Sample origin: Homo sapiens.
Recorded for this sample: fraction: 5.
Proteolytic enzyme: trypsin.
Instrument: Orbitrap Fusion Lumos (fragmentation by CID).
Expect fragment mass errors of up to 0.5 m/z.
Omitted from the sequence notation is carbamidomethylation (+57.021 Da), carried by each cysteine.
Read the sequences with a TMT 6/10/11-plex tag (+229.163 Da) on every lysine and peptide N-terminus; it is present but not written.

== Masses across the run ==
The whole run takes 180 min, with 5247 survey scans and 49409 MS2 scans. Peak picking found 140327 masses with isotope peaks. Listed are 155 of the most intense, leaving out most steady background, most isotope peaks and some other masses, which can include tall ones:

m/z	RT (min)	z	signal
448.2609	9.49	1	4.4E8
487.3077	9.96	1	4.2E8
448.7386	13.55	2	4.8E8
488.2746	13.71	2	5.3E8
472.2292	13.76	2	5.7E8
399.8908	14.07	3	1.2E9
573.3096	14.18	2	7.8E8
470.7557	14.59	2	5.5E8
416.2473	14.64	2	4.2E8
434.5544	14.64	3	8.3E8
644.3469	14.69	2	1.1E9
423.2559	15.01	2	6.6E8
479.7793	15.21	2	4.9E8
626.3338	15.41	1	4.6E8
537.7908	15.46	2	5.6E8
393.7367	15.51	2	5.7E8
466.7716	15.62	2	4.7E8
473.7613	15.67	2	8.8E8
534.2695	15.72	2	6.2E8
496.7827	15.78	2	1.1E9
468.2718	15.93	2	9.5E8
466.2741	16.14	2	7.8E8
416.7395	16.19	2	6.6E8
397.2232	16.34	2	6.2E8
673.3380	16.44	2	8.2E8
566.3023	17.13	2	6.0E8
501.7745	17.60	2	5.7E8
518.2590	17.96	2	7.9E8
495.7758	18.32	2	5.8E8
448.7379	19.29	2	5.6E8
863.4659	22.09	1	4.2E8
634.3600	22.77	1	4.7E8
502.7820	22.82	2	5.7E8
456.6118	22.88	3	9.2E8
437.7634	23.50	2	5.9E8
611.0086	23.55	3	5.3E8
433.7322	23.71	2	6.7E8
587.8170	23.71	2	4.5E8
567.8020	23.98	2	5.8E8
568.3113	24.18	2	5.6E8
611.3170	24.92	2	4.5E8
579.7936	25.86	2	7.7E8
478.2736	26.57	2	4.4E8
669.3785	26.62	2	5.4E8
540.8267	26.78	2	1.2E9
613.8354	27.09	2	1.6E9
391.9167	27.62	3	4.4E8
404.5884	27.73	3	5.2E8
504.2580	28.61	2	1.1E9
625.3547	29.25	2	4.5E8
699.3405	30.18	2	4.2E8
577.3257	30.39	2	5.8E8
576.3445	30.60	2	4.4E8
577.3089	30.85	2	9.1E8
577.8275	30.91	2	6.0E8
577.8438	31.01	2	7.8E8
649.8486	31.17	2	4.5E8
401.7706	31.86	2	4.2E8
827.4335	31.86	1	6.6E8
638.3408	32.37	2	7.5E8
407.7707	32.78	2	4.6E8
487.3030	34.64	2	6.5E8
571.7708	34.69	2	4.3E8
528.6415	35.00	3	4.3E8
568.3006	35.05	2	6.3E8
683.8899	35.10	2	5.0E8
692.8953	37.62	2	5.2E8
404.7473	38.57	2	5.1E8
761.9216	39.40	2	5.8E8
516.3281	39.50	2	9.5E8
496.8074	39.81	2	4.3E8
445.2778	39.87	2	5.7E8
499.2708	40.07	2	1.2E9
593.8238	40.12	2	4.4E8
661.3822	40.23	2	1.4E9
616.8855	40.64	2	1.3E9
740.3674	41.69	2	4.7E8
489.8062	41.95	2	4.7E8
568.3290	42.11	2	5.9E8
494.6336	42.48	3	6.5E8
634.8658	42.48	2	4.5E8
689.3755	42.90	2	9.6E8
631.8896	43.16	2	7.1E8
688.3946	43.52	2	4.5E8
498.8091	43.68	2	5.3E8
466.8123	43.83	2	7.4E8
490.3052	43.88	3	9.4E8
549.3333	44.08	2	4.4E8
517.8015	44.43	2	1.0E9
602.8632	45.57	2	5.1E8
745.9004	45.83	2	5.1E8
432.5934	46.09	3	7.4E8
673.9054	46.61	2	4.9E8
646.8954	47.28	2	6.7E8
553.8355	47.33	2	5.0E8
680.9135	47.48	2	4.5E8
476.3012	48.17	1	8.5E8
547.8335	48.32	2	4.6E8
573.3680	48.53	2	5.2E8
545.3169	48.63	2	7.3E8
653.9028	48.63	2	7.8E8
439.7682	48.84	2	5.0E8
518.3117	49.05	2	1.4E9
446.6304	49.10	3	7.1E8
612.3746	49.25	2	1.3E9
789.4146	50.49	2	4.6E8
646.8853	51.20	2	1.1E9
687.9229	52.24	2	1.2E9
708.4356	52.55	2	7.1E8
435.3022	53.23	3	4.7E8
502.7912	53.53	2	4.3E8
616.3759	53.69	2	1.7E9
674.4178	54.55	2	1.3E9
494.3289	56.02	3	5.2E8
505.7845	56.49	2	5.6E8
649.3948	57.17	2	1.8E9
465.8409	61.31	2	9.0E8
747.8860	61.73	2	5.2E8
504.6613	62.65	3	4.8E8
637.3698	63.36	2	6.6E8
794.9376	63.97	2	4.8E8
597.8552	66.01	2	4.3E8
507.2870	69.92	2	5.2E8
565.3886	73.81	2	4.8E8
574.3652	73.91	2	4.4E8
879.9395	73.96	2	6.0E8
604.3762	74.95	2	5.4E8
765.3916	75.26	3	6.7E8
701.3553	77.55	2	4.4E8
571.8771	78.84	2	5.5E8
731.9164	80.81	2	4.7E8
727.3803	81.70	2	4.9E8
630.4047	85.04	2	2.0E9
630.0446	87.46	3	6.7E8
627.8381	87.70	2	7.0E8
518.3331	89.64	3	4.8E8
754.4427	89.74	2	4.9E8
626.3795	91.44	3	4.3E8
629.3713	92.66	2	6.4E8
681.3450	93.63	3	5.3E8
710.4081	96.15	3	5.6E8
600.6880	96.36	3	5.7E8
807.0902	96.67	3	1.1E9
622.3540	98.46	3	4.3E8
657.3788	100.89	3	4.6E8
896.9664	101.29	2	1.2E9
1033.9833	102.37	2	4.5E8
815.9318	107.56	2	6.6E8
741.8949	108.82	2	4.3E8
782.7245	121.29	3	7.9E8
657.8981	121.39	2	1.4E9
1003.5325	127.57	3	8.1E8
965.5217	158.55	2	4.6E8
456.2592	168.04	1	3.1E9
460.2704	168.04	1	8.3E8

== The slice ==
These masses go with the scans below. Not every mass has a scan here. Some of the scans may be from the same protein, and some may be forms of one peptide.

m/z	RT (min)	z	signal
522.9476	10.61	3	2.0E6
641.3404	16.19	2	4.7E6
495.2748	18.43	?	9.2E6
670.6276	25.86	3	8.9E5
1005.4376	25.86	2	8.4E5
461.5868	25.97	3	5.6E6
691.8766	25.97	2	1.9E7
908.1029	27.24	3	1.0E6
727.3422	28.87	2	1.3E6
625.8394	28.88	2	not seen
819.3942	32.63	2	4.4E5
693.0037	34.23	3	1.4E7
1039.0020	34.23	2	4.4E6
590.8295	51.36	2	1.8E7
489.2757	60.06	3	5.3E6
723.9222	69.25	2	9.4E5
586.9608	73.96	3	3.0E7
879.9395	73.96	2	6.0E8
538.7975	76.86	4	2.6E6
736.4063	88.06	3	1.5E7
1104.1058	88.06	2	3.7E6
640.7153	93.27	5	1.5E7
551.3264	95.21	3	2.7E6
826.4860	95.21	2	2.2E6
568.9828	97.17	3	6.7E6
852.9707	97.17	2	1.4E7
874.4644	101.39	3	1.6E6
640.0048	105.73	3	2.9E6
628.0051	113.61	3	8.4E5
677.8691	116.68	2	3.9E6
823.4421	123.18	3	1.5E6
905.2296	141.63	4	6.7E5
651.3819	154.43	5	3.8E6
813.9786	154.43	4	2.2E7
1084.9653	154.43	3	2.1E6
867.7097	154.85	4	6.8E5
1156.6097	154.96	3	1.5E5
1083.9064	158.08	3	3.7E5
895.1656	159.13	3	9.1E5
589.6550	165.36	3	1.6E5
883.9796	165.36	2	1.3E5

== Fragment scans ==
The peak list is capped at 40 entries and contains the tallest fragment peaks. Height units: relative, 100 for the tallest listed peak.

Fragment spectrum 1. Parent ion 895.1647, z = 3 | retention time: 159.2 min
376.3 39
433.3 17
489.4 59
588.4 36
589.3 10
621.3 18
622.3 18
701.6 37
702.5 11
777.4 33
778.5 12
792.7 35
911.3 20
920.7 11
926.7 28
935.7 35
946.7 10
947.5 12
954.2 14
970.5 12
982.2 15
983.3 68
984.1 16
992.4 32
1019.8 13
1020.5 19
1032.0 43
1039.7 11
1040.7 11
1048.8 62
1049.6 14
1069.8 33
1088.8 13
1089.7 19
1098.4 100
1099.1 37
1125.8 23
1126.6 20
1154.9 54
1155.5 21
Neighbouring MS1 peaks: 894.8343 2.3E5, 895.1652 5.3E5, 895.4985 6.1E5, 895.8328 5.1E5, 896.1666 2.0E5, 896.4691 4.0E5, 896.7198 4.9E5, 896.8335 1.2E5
Rank 1: VTSMEPGYFDNLANTLLVLK (90%)
From: Leucine-rich repeats and immunoglobulin-like domains protein 3 (LRIG3, Q6UXM1)
Fragment assignments:
376.3,y1
489.4,y2
588.4,y3
701.6,y4
954.2,y15++
777.4,b5
792.7,b12++
935.7,b15++
992.4,b16++
1048.8,b17++
1098.4,b18++
1154.9,b19++
926.7,b15-H2O++
983.3,b16-H2O++
1039.7,b17-H2O++
589.3,y3 isotope
702.5,y4 isotope
778.5,b5 isotope

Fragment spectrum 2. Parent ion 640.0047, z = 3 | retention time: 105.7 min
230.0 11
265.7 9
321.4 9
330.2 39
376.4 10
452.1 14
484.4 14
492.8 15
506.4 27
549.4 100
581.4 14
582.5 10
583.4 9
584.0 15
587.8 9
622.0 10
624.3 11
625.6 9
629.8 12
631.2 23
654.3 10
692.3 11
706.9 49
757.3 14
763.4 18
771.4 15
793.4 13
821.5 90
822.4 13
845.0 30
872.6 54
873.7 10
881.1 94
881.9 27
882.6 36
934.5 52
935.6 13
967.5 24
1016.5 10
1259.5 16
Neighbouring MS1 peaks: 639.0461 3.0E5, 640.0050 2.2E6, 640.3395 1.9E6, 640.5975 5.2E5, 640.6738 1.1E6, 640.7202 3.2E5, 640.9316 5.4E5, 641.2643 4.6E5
Rank 1: FEWELPLDEAQRR (99%)
From: Extended synaptotagmin-1 (ESYT1, Q9BSJ8)
Fragment assignments:
265.7,y4++
330.2,y5++
492.8,y8++
549.4,y9++
706.9,y11++
771.4,y12++
506.4,b2
692.3,b3
821.5,b4
934.5,b5
1259.5,b8
872.6,b12++
793.4,a4
822.4,b4 isotope
935.6,b5 isotope

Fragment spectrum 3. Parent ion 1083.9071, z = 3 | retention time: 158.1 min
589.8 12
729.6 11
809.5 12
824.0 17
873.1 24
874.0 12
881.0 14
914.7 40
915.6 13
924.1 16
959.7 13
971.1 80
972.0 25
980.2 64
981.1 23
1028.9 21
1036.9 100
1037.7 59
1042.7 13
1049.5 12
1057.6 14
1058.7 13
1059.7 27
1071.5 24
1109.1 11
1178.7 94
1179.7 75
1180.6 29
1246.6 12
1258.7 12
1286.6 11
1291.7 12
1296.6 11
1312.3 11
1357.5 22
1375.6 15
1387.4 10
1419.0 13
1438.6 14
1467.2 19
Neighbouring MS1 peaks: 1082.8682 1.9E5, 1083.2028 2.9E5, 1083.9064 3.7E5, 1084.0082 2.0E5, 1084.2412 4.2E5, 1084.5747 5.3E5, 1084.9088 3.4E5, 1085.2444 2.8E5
Rank 1: HDFIETNGDNCLVTLLPLLNMAYK (50%)
From: Plasmanylethanolamine desaturase 1 (PEDS1, A5PLL7), if the peptide is right
Fragment assignments:
1178.7,y8
589.8,y8++
1291.7,y9
1258.7,b9
873.1,b13++
980.2,b15++
1036.9,b16++
971.1,b15-H2O++
1179.7,y8 isotope

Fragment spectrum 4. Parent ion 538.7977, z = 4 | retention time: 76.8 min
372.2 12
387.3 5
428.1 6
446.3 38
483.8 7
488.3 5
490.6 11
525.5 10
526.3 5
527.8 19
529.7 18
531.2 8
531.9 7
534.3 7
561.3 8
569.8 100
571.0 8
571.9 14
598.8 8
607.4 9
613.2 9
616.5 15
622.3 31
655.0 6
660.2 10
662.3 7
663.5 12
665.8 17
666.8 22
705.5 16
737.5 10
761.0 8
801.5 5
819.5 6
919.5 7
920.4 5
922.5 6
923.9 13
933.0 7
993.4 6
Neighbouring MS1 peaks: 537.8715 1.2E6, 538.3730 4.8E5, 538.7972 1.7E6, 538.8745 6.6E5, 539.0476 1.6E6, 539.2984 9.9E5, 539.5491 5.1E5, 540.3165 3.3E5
Rank 1: ERVEFLRPSFTDGTIR (99%)
From: Nectin-1 (NECTIN1, Q15223)
Fragment assignments:
446.3,y4
561.3,y5
662.3,y6
993.4,y9
705.5,y12++
819.5,y14++
598.8,y15+++
569.8,b12+++
933.0,b14++
622.3,b14+++
660.2,b15+++
488.3,y9-H2O++
761.0,y13-H2O++
663.5,b9-H2O++
372.2,b4++ or y3-NH3

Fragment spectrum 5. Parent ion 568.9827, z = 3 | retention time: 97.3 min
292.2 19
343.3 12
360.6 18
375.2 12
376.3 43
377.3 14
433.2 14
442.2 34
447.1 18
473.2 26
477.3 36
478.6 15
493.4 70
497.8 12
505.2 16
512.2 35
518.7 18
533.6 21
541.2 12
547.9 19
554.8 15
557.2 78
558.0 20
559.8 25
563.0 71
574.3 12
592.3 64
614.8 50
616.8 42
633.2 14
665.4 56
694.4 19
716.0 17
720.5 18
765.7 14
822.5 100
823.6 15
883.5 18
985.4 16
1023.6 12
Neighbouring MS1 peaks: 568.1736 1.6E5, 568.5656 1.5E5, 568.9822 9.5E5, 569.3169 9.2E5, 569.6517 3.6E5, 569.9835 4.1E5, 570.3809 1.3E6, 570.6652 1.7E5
Rank 1: FFGLQYQDTK (99%)
From: Moesin (MSN, P26038)
Fragment assignments:
376.3,y1
477.3,y2
592.3,y3
720.5,y4
883.5,y5
442.2,y5++
694.4,b4
822.5,b5
985.4,b6
493.4,b6++
557.2,b7++
614.8,b8++
574.3,y3-H2O
433.2,y5-H2O++
377.3,y1 isotope
823.6,b5 isotope

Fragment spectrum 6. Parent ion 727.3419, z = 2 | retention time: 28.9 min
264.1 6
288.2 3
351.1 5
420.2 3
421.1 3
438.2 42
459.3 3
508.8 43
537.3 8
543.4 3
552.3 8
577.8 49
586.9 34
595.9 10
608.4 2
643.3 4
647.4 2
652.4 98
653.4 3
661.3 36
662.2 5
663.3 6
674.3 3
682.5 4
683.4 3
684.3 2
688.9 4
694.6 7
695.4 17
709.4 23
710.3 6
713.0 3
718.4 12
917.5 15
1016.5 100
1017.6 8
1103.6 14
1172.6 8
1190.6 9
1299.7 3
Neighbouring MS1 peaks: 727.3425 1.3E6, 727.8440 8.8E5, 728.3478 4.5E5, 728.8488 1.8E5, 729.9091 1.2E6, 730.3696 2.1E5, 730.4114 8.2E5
Rank 1: AQSSQDAVSSMN (90%)
From: Poly(U)-binding-splicing factor PUF60 (PUF60, Q9UHX1)
Fragment assignments:
264.1,y2
351.1,y3
438.2,y4
537.3,y5
608.4,y6
917.5,b7
1016.5,b8
1103.6,b9
1190.6,b10
420.2,y4-H2O
1172.6,b10-H2O
718.4,prec-H2O++
1017.6,b8 isotope

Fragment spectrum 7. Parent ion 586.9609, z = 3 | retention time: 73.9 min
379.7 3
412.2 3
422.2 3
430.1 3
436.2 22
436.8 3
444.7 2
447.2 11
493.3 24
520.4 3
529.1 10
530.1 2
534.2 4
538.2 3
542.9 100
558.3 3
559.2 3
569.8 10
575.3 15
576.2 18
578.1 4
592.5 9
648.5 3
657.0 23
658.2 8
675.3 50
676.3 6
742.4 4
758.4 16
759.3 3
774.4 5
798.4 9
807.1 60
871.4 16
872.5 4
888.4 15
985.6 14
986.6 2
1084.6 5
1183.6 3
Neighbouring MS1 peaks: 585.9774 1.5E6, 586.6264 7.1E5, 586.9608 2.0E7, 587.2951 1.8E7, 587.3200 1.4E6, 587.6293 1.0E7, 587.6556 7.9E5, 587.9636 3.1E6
Rank 1: LGEDNINVVEGNEQ (99%)
From: Serine protease 1 (PRSS1, P00760, Bos taurus), a common contaminant
Fragment assignments:
447.2,y4
576.2,y5
675.3,y6
774.4,y7
888.4,y8
758.4,b5
871.4,b6
985.6,b7
493.3,b7++
1084.6,b8
542.9,b8++
1183.6,b9
592.5,b9++
657.0,b10++
742.4,b12++
807.1,b13++
430.1,y4-NH3
558.3,y5-H2O
559.2,y5-NH3
676.3,y6 isotope
759.3,b5 isotope
872.5,b6 isotope
986.6,b7 isotope

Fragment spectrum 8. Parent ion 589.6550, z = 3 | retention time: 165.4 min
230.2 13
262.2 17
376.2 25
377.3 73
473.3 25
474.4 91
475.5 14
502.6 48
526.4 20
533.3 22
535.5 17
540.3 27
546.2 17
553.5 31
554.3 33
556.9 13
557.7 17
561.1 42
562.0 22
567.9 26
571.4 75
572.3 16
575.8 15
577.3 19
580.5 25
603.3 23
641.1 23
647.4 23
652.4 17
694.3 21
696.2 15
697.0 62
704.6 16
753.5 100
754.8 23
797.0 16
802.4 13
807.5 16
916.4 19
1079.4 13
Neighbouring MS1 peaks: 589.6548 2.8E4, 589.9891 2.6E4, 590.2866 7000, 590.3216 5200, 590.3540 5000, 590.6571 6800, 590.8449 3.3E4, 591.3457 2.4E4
Rank 1: LLS[Phospho]ALEDLEVLSR (85%)
From: Mediator of RNA polymerase II transcription subunit 4 (MED4, Q9NPJ6)
Fragment assignments:
262.2,y2
474.4,y4
603.3,y5
694.3,b4
807.5,b5
526.4,b7++
697.0,b10++
753.5,b11++
797.0,b12++
704.6,b11-H3PO4++
647.4,b9++ or y11-H2O++
475.5,y4 isotope

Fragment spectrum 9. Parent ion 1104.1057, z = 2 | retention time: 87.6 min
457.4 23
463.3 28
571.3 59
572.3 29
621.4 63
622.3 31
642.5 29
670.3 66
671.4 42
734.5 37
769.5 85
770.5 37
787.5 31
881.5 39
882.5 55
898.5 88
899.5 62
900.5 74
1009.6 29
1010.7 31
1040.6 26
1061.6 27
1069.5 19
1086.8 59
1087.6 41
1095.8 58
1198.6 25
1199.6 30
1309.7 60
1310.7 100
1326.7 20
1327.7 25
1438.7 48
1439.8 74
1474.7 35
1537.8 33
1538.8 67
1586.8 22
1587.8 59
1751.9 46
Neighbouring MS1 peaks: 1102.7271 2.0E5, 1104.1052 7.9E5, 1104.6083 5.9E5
Rank 1: NINVVEGNEQFISASK (99%)
From: Serine protease 1 (PRSS1, P00760, Bos taurus), a common contaminant
Fragment assignments:
463.3,y2
621.4,y4
734.5,y5
881.5,y6
1009.6,y7
1309.7,y10
1438.7,y11
1537.8,y12
457.4,b2
571.3,b3
670.3,b4
769.5,b5
898.5,b6
1069.5,b8
1198.6,b9
1326.7,b10
1586.8,b12
642.5,a4
572.3,b3 isotope
622.3,y4 isotope
770.5,b5 isotope
899.5,b6 isotope

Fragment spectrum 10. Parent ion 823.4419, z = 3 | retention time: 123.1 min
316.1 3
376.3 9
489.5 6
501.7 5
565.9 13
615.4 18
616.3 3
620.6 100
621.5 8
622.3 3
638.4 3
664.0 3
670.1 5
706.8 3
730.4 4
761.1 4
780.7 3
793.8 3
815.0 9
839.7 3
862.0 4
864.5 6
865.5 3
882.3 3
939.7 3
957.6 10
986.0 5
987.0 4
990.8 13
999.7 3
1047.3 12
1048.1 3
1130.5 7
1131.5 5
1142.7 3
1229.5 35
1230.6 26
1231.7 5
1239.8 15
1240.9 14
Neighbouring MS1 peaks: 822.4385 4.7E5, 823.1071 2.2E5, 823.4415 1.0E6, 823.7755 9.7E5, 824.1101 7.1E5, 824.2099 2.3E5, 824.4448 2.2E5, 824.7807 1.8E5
Rank 1: DSGYYWEVPPSEVQLLK (90%)
From: Serine/threonine-protein kinase A-Raf (ARAF, P10398)
Fragment assignments:
376.3,y1
730.4,y4
1142.7,y8
1239.8,y9
620.6,y9++
670.1,y10++
1130.5,b7
565.9,b7++
1229.5,b8
615.4,b8++
664.0,b9++
1047.3,b16++
990.8,y14++ or b15++
1131.5,b7 isotope
1230.6,b8 isotope
1240.9,y9 isotope

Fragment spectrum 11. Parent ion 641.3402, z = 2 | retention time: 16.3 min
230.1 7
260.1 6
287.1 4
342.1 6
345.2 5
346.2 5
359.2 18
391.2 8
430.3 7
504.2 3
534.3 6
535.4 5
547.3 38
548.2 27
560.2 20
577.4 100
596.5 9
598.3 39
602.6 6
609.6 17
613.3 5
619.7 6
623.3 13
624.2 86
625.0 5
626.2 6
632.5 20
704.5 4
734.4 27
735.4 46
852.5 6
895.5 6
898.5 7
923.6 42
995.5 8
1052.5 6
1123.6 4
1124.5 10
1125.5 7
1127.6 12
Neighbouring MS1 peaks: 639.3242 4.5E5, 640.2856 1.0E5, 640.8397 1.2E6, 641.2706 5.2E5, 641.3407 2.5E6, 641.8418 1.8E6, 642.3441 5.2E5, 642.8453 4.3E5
Rank 1: GPPANGAEPSR (85%)
From: Serine/threonine-protein kinase A-Raf (ARAF, P10398)
Fragment assignments:
359.2,y3
898.5,y9
995.5,y10
287.1,b1
923.6,b8
342.1,y3-NH3
534.3,b4-H2O
895.5,a8
632.5,prec-H2O++

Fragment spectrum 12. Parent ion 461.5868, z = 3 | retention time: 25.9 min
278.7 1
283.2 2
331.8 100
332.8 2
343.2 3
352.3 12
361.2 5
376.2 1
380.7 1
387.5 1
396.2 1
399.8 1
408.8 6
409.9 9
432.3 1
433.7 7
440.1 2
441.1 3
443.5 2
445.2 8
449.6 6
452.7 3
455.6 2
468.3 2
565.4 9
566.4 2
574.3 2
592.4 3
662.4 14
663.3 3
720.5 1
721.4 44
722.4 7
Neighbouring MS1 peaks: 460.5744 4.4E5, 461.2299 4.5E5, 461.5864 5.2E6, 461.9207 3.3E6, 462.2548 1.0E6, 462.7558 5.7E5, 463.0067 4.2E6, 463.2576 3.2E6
Rank 1: SSSTEPPPPVR (90%)
From: Cleavage and polyadenylation specificity factor subunit 7 (CPSF7, Q8N684)
Fragment assignments:
565.4,y5
283.2,y5++
662.4,y6
331.8,y6++
592.4,b4
721.4,b5
361.2,b5++
409.9,b6++
574.3,b4-H2O
352.3,b5-H2O++
566.4,y5 isotope
663.3,y6 isotope
722.4,b5 isotope

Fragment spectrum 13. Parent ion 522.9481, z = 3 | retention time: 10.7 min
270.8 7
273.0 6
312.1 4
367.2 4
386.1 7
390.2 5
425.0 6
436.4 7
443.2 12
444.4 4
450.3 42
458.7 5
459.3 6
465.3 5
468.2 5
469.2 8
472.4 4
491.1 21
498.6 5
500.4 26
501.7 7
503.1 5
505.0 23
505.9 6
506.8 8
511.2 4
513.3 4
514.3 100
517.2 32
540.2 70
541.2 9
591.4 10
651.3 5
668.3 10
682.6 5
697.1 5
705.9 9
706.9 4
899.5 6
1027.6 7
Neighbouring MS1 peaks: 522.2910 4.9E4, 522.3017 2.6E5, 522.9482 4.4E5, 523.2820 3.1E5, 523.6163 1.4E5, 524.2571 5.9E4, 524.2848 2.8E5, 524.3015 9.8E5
Rank 1: RGAAGGAEQPGPGGR (99%)
From: Ethanolamine-phosphate cytidylyltransferase (PCYT2, Q99447)
Fragment assignments:
540.2,y6
270.8,y6++
899.5,b8
450.3,b8++
1027.6,b9
697.1,b14++
651.3,y7-NH3
443.2,y5 or b2
514.3,b3 or b9++
591.4,y14++ or b11++
668.3,y7 or b13++
517.2,prec-H2O+++
541.2,y6 isotope

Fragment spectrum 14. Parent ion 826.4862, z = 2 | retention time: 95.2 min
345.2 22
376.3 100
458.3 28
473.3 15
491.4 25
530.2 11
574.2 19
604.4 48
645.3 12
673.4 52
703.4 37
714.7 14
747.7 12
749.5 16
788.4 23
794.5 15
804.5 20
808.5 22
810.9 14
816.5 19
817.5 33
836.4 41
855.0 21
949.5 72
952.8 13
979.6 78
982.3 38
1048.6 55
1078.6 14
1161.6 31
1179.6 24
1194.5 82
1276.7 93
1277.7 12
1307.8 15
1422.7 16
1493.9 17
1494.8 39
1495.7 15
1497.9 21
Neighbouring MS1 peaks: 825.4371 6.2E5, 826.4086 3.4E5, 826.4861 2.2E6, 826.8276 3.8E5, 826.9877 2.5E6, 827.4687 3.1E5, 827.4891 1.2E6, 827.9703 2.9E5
Rank 1: DQTVYIVLDK (99%)
From: Origin recognition complex subunit 5 (ORC5, O43913)
Fragment assignments:
376.3,y1
491.4,y2
604.4,y3
703.4,y4
816.5,y5
979.6,y6
1078.6,y7
1179.6,y8
1307.8,y9
345.2,b1
473.3,b2
574.2,b3
673.4,b4
836.4,b5
949.5,b6
1048.6,b7
1161.6,b8
1276.7,b9
817.5,prec-H2O++
1277.7,b9 isotope

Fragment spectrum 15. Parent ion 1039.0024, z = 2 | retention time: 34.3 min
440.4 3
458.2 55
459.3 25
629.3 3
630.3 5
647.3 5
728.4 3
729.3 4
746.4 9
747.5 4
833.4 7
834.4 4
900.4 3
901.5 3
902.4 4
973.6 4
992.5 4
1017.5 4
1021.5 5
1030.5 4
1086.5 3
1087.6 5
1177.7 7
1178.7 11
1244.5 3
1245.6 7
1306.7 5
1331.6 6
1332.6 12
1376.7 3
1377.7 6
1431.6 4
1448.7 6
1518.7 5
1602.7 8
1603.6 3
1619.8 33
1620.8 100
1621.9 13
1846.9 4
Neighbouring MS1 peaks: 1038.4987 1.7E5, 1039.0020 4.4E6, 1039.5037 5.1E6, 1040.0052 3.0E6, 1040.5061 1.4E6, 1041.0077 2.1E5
Rank 1: ASATSVSSAGEQAAGDPEGR (90%)
From: Pantothenate kinase 2, mitochondrial (PANK2, Q9BZ23)
Fragment assignments:
458.2,y4
630.3,y6
900.4,y9
1086.5,y11
1244.5,y13
1331.6,y14
459.3,b3
647.3,b5
746.4,b6
833.4,b7
1177.7,b11
1376.7,b13
1619.8,b16
440.4,y4-H2O
629.3,b5-H2O
728.4,b6-H2O
902.4,b8-H2O
973.6,b9-H2O
1602.7,b16-NH3
747.5,b6 isotope
834.4,b7 isotope
1603.6,b16-NH3 isotope

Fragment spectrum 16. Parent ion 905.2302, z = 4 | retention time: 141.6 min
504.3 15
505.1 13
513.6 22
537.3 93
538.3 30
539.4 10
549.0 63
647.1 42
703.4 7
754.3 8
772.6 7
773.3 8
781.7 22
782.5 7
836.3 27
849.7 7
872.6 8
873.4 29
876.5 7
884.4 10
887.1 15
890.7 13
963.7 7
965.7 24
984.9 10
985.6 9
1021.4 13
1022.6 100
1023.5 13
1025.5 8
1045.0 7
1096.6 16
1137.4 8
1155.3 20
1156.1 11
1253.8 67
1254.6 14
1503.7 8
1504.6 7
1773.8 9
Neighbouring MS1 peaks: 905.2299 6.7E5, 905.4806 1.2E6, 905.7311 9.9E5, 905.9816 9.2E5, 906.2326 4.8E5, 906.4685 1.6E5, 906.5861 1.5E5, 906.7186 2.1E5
Rank 1: unknown

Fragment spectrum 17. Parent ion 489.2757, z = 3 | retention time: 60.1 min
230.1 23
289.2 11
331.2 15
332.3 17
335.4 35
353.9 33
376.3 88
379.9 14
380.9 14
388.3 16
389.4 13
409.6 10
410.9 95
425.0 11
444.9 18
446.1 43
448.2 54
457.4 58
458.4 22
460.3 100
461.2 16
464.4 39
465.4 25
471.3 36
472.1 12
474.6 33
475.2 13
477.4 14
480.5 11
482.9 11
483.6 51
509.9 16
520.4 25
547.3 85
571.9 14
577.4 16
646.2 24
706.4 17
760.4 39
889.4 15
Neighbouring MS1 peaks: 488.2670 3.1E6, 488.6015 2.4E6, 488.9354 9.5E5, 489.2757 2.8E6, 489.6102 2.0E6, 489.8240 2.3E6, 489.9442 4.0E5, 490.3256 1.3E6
Rank 1: PHLENVVLCR (99%)
From: Origin recognition complex subunit 5 (ORC5, O43913)
Fragment assignments:
448.2,y3
547.3,y4
760.4,y6
889.4,y7
577.4,b3
289.2,b3++
706.4,b4
353.9,b4++
410.9,b5++
460.3,b6++
509.9,b7++
380.9,y6++ or y9+++
483.6,prec-H2O+++

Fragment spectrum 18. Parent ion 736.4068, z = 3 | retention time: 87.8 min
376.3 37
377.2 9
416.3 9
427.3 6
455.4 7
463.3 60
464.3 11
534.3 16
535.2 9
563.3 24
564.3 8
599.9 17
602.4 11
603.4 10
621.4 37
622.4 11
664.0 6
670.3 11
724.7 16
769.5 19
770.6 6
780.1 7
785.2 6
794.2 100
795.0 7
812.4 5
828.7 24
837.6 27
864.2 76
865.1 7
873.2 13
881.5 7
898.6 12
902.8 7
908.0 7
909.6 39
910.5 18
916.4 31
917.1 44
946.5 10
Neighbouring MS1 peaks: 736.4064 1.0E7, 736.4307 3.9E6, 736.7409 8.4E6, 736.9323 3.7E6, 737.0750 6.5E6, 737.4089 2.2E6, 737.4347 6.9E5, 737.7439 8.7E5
Same neutral mass as scan 9, in a different charge state and at about the same time. Recurring here: scan 9's b4, b6, y2, y4 and y6.
Rank 1: NINVVEGNEQFISASK (99%)
From: Serine protease 1 (PRSS1, P00760, Bos taurus), a common contaminant
Fragment assignments:
376.3,y1
463.3,y2
534.3,y3
621.4,y4
881.5,y6
670.3,b4
898.6,b6
599.9,b9++
664.0,b10++
794.2,b12++
837.6,b13++
873.2,b14++
916.4,b15++
785.2,b12-H2O++
864.2,b14-H2O++
769.5,b5 or y12++
377.2,y1 isotope
464.3,y2 isotope
622.4,y4 isotope

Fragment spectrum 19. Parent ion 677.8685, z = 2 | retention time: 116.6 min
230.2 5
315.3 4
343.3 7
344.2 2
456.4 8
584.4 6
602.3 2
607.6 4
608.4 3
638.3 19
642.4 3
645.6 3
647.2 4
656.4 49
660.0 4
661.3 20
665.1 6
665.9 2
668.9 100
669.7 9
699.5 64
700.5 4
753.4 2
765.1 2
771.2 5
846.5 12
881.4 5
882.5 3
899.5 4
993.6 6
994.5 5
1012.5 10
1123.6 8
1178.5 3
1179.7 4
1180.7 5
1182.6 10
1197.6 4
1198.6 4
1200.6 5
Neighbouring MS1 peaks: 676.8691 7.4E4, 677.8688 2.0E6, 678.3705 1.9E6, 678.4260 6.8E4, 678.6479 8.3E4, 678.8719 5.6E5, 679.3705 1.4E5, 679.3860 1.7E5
Rank 1: LLQDYFNGR (98%)
From: Heat shock 70 kDa protein 1-like (HSPA1L, P34931)
Fragment assignments:
656.4,y5
899.5,y7
1012.5,y8
343.3,b1
456.4,b2
584.4,b3
699.5,b4
1123.6,b7
1180.7,b8
638.3,y5-H2O
753.4,y6-H2O
881.4,y7-H2O
315.3,a1
668.9,prec-H2O++
700.5,b4 isotope

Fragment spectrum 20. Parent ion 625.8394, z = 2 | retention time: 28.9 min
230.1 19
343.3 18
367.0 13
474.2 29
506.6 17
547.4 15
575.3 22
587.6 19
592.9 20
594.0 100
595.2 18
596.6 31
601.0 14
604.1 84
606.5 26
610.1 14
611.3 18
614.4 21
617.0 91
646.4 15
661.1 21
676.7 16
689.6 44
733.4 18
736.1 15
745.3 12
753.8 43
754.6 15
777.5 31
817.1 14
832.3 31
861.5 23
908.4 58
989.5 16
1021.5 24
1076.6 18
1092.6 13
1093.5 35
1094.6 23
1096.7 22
Rank 1: LMTASQQSR (99%)
From: Ankyrin repeat domain-containing protein 26 (ANKRD26, Q9UPS8)
Fragment assignments:
777.5,y7
908.4,y8
343.3,b1
474.2,b2
575.3,b3
646.4,b4
733.4,b5
861.5,b6
989.5,b7
1076.6,b8
547.4,a3
617.0,prec-H2O++

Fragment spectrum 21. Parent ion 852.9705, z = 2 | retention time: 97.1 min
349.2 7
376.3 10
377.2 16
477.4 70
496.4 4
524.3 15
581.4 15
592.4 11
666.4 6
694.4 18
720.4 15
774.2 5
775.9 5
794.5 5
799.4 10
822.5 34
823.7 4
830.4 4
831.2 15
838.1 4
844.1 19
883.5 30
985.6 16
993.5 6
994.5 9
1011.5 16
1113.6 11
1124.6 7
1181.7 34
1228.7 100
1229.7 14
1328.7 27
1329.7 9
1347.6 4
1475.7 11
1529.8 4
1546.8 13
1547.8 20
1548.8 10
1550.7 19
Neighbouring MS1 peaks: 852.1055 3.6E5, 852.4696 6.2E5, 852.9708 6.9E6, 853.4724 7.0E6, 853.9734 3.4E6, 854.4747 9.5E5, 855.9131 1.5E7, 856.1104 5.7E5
The same neutral mass as scan 5, in a different charge state and at about the same time. Shared peaks include scan 5's b4, b5, b6, y1, y2, y3, y4 and y5.
Rank 1: FFGLQYQDTK (99%)
From: Moesin (MSN, P26038)
Fragment assignments:
376.3,y1
477.4,y2
592.4,y3
720.4,y4
883.5,y5
1011.5,y6
1124.6,y7
1181.7,y8
1328.7,y9
377.2,b1
524.3,b2
581.4,b3
694.4,b4
822.5,b5
985.6,b6
1113.6,b7
1228.7,b8
993.5,y6-H2O
994.5,y6-NH3
349.2,a1
496.4,a2
666.4,a4
794.5,a5
844.1,prec-H2O++
823.7,b5 isotope
1229.7,b8 isotope

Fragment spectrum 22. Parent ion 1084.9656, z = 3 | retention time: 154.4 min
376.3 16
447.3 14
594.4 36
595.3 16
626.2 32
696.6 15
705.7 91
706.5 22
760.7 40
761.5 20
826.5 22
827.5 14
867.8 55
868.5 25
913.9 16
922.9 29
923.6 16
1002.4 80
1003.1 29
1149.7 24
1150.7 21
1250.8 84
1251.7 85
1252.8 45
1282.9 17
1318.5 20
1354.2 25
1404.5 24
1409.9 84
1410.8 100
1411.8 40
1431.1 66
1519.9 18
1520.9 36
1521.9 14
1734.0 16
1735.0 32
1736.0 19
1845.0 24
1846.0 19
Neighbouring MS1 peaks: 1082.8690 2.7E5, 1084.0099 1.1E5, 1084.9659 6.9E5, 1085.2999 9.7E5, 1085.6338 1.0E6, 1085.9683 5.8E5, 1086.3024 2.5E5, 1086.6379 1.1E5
Rank 1: AVTPPMPLLTPATPGGLPPAAAVAAAAATAK (90%)
From: Poly(U)-binding-splicing factor PUF60 (PUF60, Q9UHX1)
Fragment assignments:
376.3,y1
447.3,y2
761.5,y6
1409.9,y14
705.7,y14++
1734.0,y18
867.8,y18++
1002.4,y21++
826.5,b6
1149.7,b9
1250.8,b10
1519.9,b13
922.9,b17++
827.5,b6 isotope
1150.7,b9 isotope

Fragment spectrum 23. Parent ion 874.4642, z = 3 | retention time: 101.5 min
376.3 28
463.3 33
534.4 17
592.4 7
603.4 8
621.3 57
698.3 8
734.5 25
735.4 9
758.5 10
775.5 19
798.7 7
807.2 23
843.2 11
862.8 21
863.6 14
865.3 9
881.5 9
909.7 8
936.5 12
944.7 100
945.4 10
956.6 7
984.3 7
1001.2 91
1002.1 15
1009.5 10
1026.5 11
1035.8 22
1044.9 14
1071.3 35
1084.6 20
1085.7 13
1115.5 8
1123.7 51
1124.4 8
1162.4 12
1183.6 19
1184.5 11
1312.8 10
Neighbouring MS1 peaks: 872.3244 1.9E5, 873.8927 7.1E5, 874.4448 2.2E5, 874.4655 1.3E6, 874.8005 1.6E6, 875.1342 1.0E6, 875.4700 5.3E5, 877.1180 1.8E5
Compared with scan 18, the neutral mass is about 414.17 Da heavier. The peaks in common include scan 18's y1, y2, y3, y4 and y6. Moved by the same mass, divided by the ion's charge: scan 18's b4 to 1084.6 (b8 here), b6 to 1312.8 (b10 here), b9++ to 807.2 (b13++ here), b12++ to 1001.2 (b16++ here), b13++ to 1044.9 (b17++ here).
Rank 1: LGEDNINVVEGNEQFISASK (99%)
From: Serine protease 1 (PRSS1, P00760, Bos taurus), a common contaminant
Fragment assignments:
376.3,y1
463.3,y2
534.4,y3
621.3,y4
734.5,y5
881.5,y6
1009.5,y7
758.5,b5
1084.6,b8
1183.6,b9
592.4,b9++
1312.8,b10
807.2,b13++
944.7,b15++
1001.2,b16++
1044.9,b17++
1123.7,b19++
603.4,y4-H2O
1035.8,b17-H2O++
1071.3,b18-H2O++
735.4,y5 isotope
1085.7,b8 isotope
1184.5,b9 isotope

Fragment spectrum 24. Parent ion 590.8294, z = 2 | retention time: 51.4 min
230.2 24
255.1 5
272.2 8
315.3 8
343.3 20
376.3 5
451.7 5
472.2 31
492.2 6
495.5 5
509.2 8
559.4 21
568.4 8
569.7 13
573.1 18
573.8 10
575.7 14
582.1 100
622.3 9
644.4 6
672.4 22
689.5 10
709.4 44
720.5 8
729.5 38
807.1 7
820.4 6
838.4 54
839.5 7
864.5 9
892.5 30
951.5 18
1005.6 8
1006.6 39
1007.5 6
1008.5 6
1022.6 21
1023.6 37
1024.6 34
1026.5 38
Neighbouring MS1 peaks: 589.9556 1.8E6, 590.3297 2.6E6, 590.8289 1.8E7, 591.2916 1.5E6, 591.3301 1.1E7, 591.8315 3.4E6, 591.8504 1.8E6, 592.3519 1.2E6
Rank 1: IESLGYNR (99%)
From: Isoform 2 of UDP-N-acetylglucosamine transferase subunit ALG13 (ALG13, Q9NP73-2) (or a close relative)
Fragment assignments:
509.2,y4
255.1,y4++
622.3,y5
709.4,y6
838.4,y7
343.3,b1
472.2,b2
559.4,b3
672.4,b4
729.5,b5
892.5,b6
1006.6,b7
272.2,y2-NH3
492.2,y4-NH3
820.4,y7-H2O
315.3,a1
644.4,a4
864.5,a6
582.1,prec-H2O++
839.5,y7 isotope
1007.5,b7 isotope

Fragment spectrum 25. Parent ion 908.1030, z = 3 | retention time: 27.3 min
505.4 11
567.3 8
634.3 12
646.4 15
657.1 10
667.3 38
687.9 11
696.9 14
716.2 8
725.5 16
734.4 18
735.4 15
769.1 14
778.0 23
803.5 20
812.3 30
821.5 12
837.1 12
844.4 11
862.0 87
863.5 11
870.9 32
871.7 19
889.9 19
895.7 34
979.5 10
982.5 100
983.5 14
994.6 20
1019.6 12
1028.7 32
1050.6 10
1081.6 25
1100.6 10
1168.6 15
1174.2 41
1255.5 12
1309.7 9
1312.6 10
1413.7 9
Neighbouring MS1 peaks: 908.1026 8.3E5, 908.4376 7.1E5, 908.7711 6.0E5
Rank 1: GHQDPSQATGTTGSSVSCTEEK (99%)
From: Protein FAM210B, mitochondrial (FAM210B, Q96KR6)
Fragment assignments:
505.4,y2
634.3,y3
735.4,y4
982.5,y6
1081.6,y7
1168.6,y8
1255.5,y9
1312.6,y10
1413.7,y11
837.1,y14++
1028.7,y18++
667.3,b4
979.5,b7
1050.6,b8
1309.7,b11
734.4,b13++
778.0,b14++
821.5,b15++
870.9,b16++
994.6,b18++
1174.2,b21++
863.5,y15-H2O++
1019.6,y18-H2O++
567.3,b9-H2O++
646.4,b11-H2O++
696.9,b12-H2O++
725.5,b13-H2O++
769.1,b14-H2O++
862.0,b16-H2O++
1100.6,b20-H2O++
983.5,y6 isotope

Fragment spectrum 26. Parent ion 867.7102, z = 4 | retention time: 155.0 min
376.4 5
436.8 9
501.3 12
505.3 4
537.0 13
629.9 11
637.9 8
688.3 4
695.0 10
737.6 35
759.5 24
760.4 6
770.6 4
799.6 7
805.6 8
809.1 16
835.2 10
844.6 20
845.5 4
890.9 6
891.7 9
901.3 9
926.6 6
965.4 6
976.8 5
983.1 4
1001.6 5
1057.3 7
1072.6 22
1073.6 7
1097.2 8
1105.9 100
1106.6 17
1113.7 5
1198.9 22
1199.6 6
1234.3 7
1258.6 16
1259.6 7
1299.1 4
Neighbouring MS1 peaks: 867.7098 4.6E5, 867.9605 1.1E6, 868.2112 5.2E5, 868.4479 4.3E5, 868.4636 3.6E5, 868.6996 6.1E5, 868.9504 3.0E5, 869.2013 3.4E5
Rank 1: AGVCAALEAWPALQIAVENGFGGVHSQEK (99%)
From: Pre-rRNA-processing protein TSR2 homolog (TSR2, Q969E8)
Fragment assignments:
376.4,y1
505.3,y2
695.0,y11++
809.1,y13++
844.6,y14++
901.3,y15++
965.4,y16++
1057.3,y18++
1105.9,y19++
737.6,y19+++
1198.9,y20++
799.6,y20+++
1234.3,y21++
1299.1,y22++
688.3,b5
759.5,b6
436.8,b7++
1001.6,b8
501.3,b8++
1072.6,b9
537.0,b9++
1258.6,b10
629.9,b10++
926.6,b16++
760.4,b6 isotope
1073.6,b9 isotope
1259.6,b10 isotope

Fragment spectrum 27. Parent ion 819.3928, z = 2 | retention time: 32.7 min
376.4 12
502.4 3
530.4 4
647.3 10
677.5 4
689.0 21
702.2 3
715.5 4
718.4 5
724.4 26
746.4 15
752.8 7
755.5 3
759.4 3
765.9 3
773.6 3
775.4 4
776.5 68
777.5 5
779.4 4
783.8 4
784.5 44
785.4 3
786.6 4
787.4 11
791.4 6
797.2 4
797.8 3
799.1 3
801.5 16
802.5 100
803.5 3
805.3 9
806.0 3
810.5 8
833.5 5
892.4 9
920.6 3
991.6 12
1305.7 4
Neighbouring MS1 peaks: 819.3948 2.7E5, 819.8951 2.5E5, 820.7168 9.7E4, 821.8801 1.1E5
Compared with scan 15, this peptide measures about 439.22 Da lighter. The peaks in common include that scan's b6 and b7. Shifted by that mass: scan 15's y13 to 805.3 (y9 here), y14 to 892.4 (y10 here).
Rank 1: ASATSVSSAGEQAAGD (90%)
From: Pantothenate kinase 2, mitochondrial (PANK2, Q9BZ23)
Fragment assignments:
718.4,y8
805.3,y9
892.4,y10
746.4,b6
833.5,b7
920.6,b8
1305.7,b12
787.4,y9-H2O
647.3,y7 or b5
991.6,b9 or y11
810.5,prec-H2O++

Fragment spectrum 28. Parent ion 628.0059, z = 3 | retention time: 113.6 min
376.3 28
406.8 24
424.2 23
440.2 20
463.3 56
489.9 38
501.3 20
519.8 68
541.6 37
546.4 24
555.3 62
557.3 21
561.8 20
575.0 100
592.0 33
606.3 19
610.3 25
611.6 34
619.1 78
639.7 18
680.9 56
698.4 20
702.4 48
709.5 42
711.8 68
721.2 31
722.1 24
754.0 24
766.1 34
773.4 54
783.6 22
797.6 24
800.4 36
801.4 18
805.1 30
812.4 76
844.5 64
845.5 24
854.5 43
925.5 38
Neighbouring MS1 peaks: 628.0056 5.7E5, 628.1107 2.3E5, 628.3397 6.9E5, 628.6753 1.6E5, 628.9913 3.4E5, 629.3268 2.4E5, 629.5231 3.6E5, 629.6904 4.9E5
Rank 1: EAAPVDLLAAFDGHAR (99%)
From: Inositol 1,4,5-trisphosphate receptor-interacting protein-like 2 (ITPRIPL2, Q3MIP1)
Fragment assignments:
440.2,y4
555.3,y5
702.4,y6
773.4,y7
844.5,y8
501.3,b3
812.4,b6
406.8,b6++
925.5,b7
519.8,b8++
854.5,b15++
546.4,b9-H2O++
845.5,y8 isotope

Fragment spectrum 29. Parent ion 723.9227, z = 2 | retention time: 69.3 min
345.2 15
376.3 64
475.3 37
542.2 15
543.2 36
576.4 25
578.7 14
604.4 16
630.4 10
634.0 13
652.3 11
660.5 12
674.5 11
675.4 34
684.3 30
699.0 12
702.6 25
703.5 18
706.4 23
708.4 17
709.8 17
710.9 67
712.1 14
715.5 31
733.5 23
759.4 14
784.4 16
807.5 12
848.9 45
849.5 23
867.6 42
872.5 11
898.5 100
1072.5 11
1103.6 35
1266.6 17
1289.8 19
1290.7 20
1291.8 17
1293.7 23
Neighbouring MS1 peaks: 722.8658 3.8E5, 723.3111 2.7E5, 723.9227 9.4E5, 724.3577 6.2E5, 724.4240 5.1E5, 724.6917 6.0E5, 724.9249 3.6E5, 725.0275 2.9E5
Rank 1: DGPMQITVK (65%)
From: Proline-rich protein 11 (PRR11, Q96HE9), if the peptide is right
Fragment assignments:
376.3,y1
475.3,y2
576.4,y3
345.2,b1
630.4,b4

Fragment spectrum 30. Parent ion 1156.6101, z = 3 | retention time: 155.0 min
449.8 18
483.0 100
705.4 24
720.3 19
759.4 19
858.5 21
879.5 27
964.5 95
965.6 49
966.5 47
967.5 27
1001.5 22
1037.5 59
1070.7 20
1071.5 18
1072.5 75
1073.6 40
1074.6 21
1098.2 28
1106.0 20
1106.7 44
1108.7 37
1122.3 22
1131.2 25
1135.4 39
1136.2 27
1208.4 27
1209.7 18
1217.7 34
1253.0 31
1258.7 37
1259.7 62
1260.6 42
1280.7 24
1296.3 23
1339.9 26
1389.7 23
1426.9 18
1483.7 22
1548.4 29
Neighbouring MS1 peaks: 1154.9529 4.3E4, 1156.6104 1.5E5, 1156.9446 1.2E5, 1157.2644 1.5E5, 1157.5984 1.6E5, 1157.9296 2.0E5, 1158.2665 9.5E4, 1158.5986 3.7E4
Same neutral mass as scan 26, at another charge and at about the same time. Shared peaks include scan 26's b6, b8, b9, b10 and y19++.
Rank 1: AGVCAALEAWPALQIAVENGFGGVHSQEK (90%)
From: Pre-rRNA-processing protein TSR2 homolog (TSR2, Q969E8)
Fragment assignments:
720.3,y4
1070.7,y8
1217.7,y9
705.4,y18+++
1106.0,y19++
1037.5,y27+++
759.4,b6
1001.5,b8
1072.5,b9
1258.7,b10
1073.6,b9 isotope

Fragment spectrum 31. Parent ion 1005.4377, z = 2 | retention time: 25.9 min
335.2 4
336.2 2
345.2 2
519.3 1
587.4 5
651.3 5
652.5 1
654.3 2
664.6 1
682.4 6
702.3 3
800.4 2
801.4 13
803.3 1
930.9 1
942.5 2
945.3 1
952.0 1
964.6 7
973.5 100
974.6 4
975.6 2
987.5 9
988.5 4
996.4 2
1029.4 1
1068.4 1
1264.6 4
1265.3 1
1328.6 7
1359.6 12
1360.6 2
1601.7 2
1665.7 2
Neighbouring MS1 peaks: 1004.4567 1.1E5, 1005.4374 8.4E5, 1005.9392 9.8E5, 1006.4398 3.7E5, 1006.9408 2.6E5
Rank 1: DSSYPYSQSDQSM[Oxidation]NR (90%)
From: BAG family molecular chaperone regulator 4 (BAG4, O95429)
Fragment assignments:
651.3,y5
1328.6,y11
345.2,b1
519.3,b3
682.4,b4
1029.4,b7
1359.6,b10
654.3,a4
1360.6,b10 isotope

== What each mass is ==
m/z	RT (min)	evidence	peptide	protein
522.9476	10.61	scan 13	RGAAGGAEQPGPGGR	PCYT2
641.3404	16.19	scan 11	GPPANGAEPSR	ARAF
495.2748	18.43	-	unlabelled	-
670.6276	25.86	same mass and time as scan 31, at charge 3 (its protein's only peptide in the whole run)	DSSYPYSQSDQSM[Oxidation]NR	BAG4 (rests on one peptide)
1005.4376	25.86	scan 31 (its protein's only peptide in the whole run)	DSSYPYSQSDQSM[Oxidation]NR	BAG4 (rests on one peptide)
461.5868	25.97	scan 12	SSSTEPPPPVR	CPSF7
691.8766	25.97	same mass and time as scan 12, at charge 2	SSSTEPPPPVR	CPSF7
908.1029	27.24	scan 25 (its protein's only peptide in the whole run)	GHQDPSQATGTTGSSVSCTEEK	FAM210B (rests on one peptide)
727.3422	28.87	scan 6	AQSSQDAVSSMN	PUF60
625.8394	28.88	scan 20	LMTASQQSR	ANKRD26
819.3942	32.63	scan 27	ASATSVSSAGEQAAGD	PANK2
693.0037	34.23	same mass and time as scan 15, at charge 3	ASATSVSSAGEQAAGDPEGR	PANK2
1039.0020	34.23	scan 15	ASATSVSSAGEQAAGDPEGR	PANK2
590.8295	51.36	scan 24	IESLGYNR	ALG13 (or a close relative)
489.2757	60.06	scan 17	PHLENVVLCR	ORC5
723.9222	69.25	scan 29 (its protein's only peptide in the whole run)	DGPMQITVK (uncertain)	PRR11, if the peptide is right (rests on one peptide)
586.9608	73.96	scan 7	LGEDNINVVEGNEQ	PRSS1 of Bos taurus, a contaminant
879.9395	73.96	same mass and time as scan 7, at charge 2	LGEDNINVVEGNEQ	PRSS1 of Bos taurus, a contaminant
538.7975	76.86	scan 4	ERVEFLRPSFTDGTIR	NECTIN1
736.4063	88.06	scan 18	NINVVEGNEQFISASK	PRSS1 of Bos taurus, a contaminant
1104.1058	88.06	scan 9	NINVVEGNEQFISASK	PRSS1 of Bos taurus, a contaminant
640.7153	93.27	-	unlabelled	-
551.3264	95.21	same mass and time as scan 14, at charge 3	DQTVYIVLDK	ORC5
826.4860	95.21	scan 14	DQTVYIVLDK	ORC5
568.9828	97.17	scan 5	FFGLQYQDTK	MSN
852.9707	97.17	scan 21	FFGLQYQDTK	MSN
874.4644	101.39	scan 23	LGEDNINVVEGNEQFISASK	PRSS1 of Bos taurus, a contaminant
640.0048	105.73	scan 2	FEWELPLDEAQRR	ESYT1
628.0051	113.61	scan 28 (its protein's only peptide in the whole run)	EAAPVDLLAAFDGHAR	ITPRIPL2 (rests on one peptide)
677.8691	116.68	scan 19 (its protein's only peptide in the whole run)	LLQDYFNGR	HSPA1L (rests on one peptide)
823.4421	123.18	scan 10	DSGYYWEVPPSEVQLLK	ARAF
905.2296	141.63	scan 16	unlabelled	-
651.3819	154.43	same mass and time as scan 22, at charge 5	AVTPPMPLLTPATPGGLPPAAAVAAAAATAK	PUF60
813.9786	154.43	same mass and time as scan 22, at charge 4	AVTPPMPLLTPATPGGLPPAAAVAAAAATAK	PUF60
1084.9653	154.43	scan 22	AVTPPMPLLTPATPGGLPPAAAVAAAAATAK	PUF60
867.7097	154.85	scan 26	AGVCAALEAWPALQIAVENGFGGVHSQEK	TSR2
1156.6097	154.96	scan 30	AGVCAALEAWPALQIAVENGFGGVHSQEK	TSR2
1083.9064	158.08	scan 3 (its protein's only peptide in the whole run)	HDFIETNGDNCLVTLLPLLNMAYK (uncertain)	PEDS1, if the peptide is right (rests on one peptide)
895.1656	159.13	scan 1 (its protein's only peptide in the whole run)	VTSMEPGYFDNLANTLLVLK	LRIG3 (rests on one peptide)
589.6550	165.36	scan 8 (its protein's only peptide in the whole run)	LLS[Phospho]ALEDLEVLSR	MED4 (rests on one peptide)
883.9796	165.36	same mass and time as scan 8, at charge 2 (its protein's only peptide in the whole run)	LLS[Phospho]ALEDLEVLSR	MED4 (rests on one peptide)

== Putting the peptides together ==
- Scans 6 and 22: 2 peptides of Poly(U)-binding-splicing factor PUF60 (PUF60, Q9UHX1). These scans cover residues 277-288 and 302-332 of its 559 residues.
- Scans 7, 9, 18 and 23: 3 peptides of Serine protease 1 (PRSS1, P00760, Bos taurus), a common contaminant. These scans cover residues 73-92 of its 246 residues.
- Scans 10 and 11: 2 peptides of Serine/threonine-protein kinase A-Raf (ARAF, P10398). These scans cover residues 6-16 and 298-314 of its 606 residues.
- Scans 14 and 17: 2 peptides of Origin recognition complex subunit 5 (ORC5, O43913). These scans cover residues 2-11 and 117-126 of its 435 residues.
- Scans 15 and 27: 2 peptides of Pantothenate kinase 2, mitochondrial (PANK2, Q9BZ23). These scans cover residues 139-158 of its 570 residues.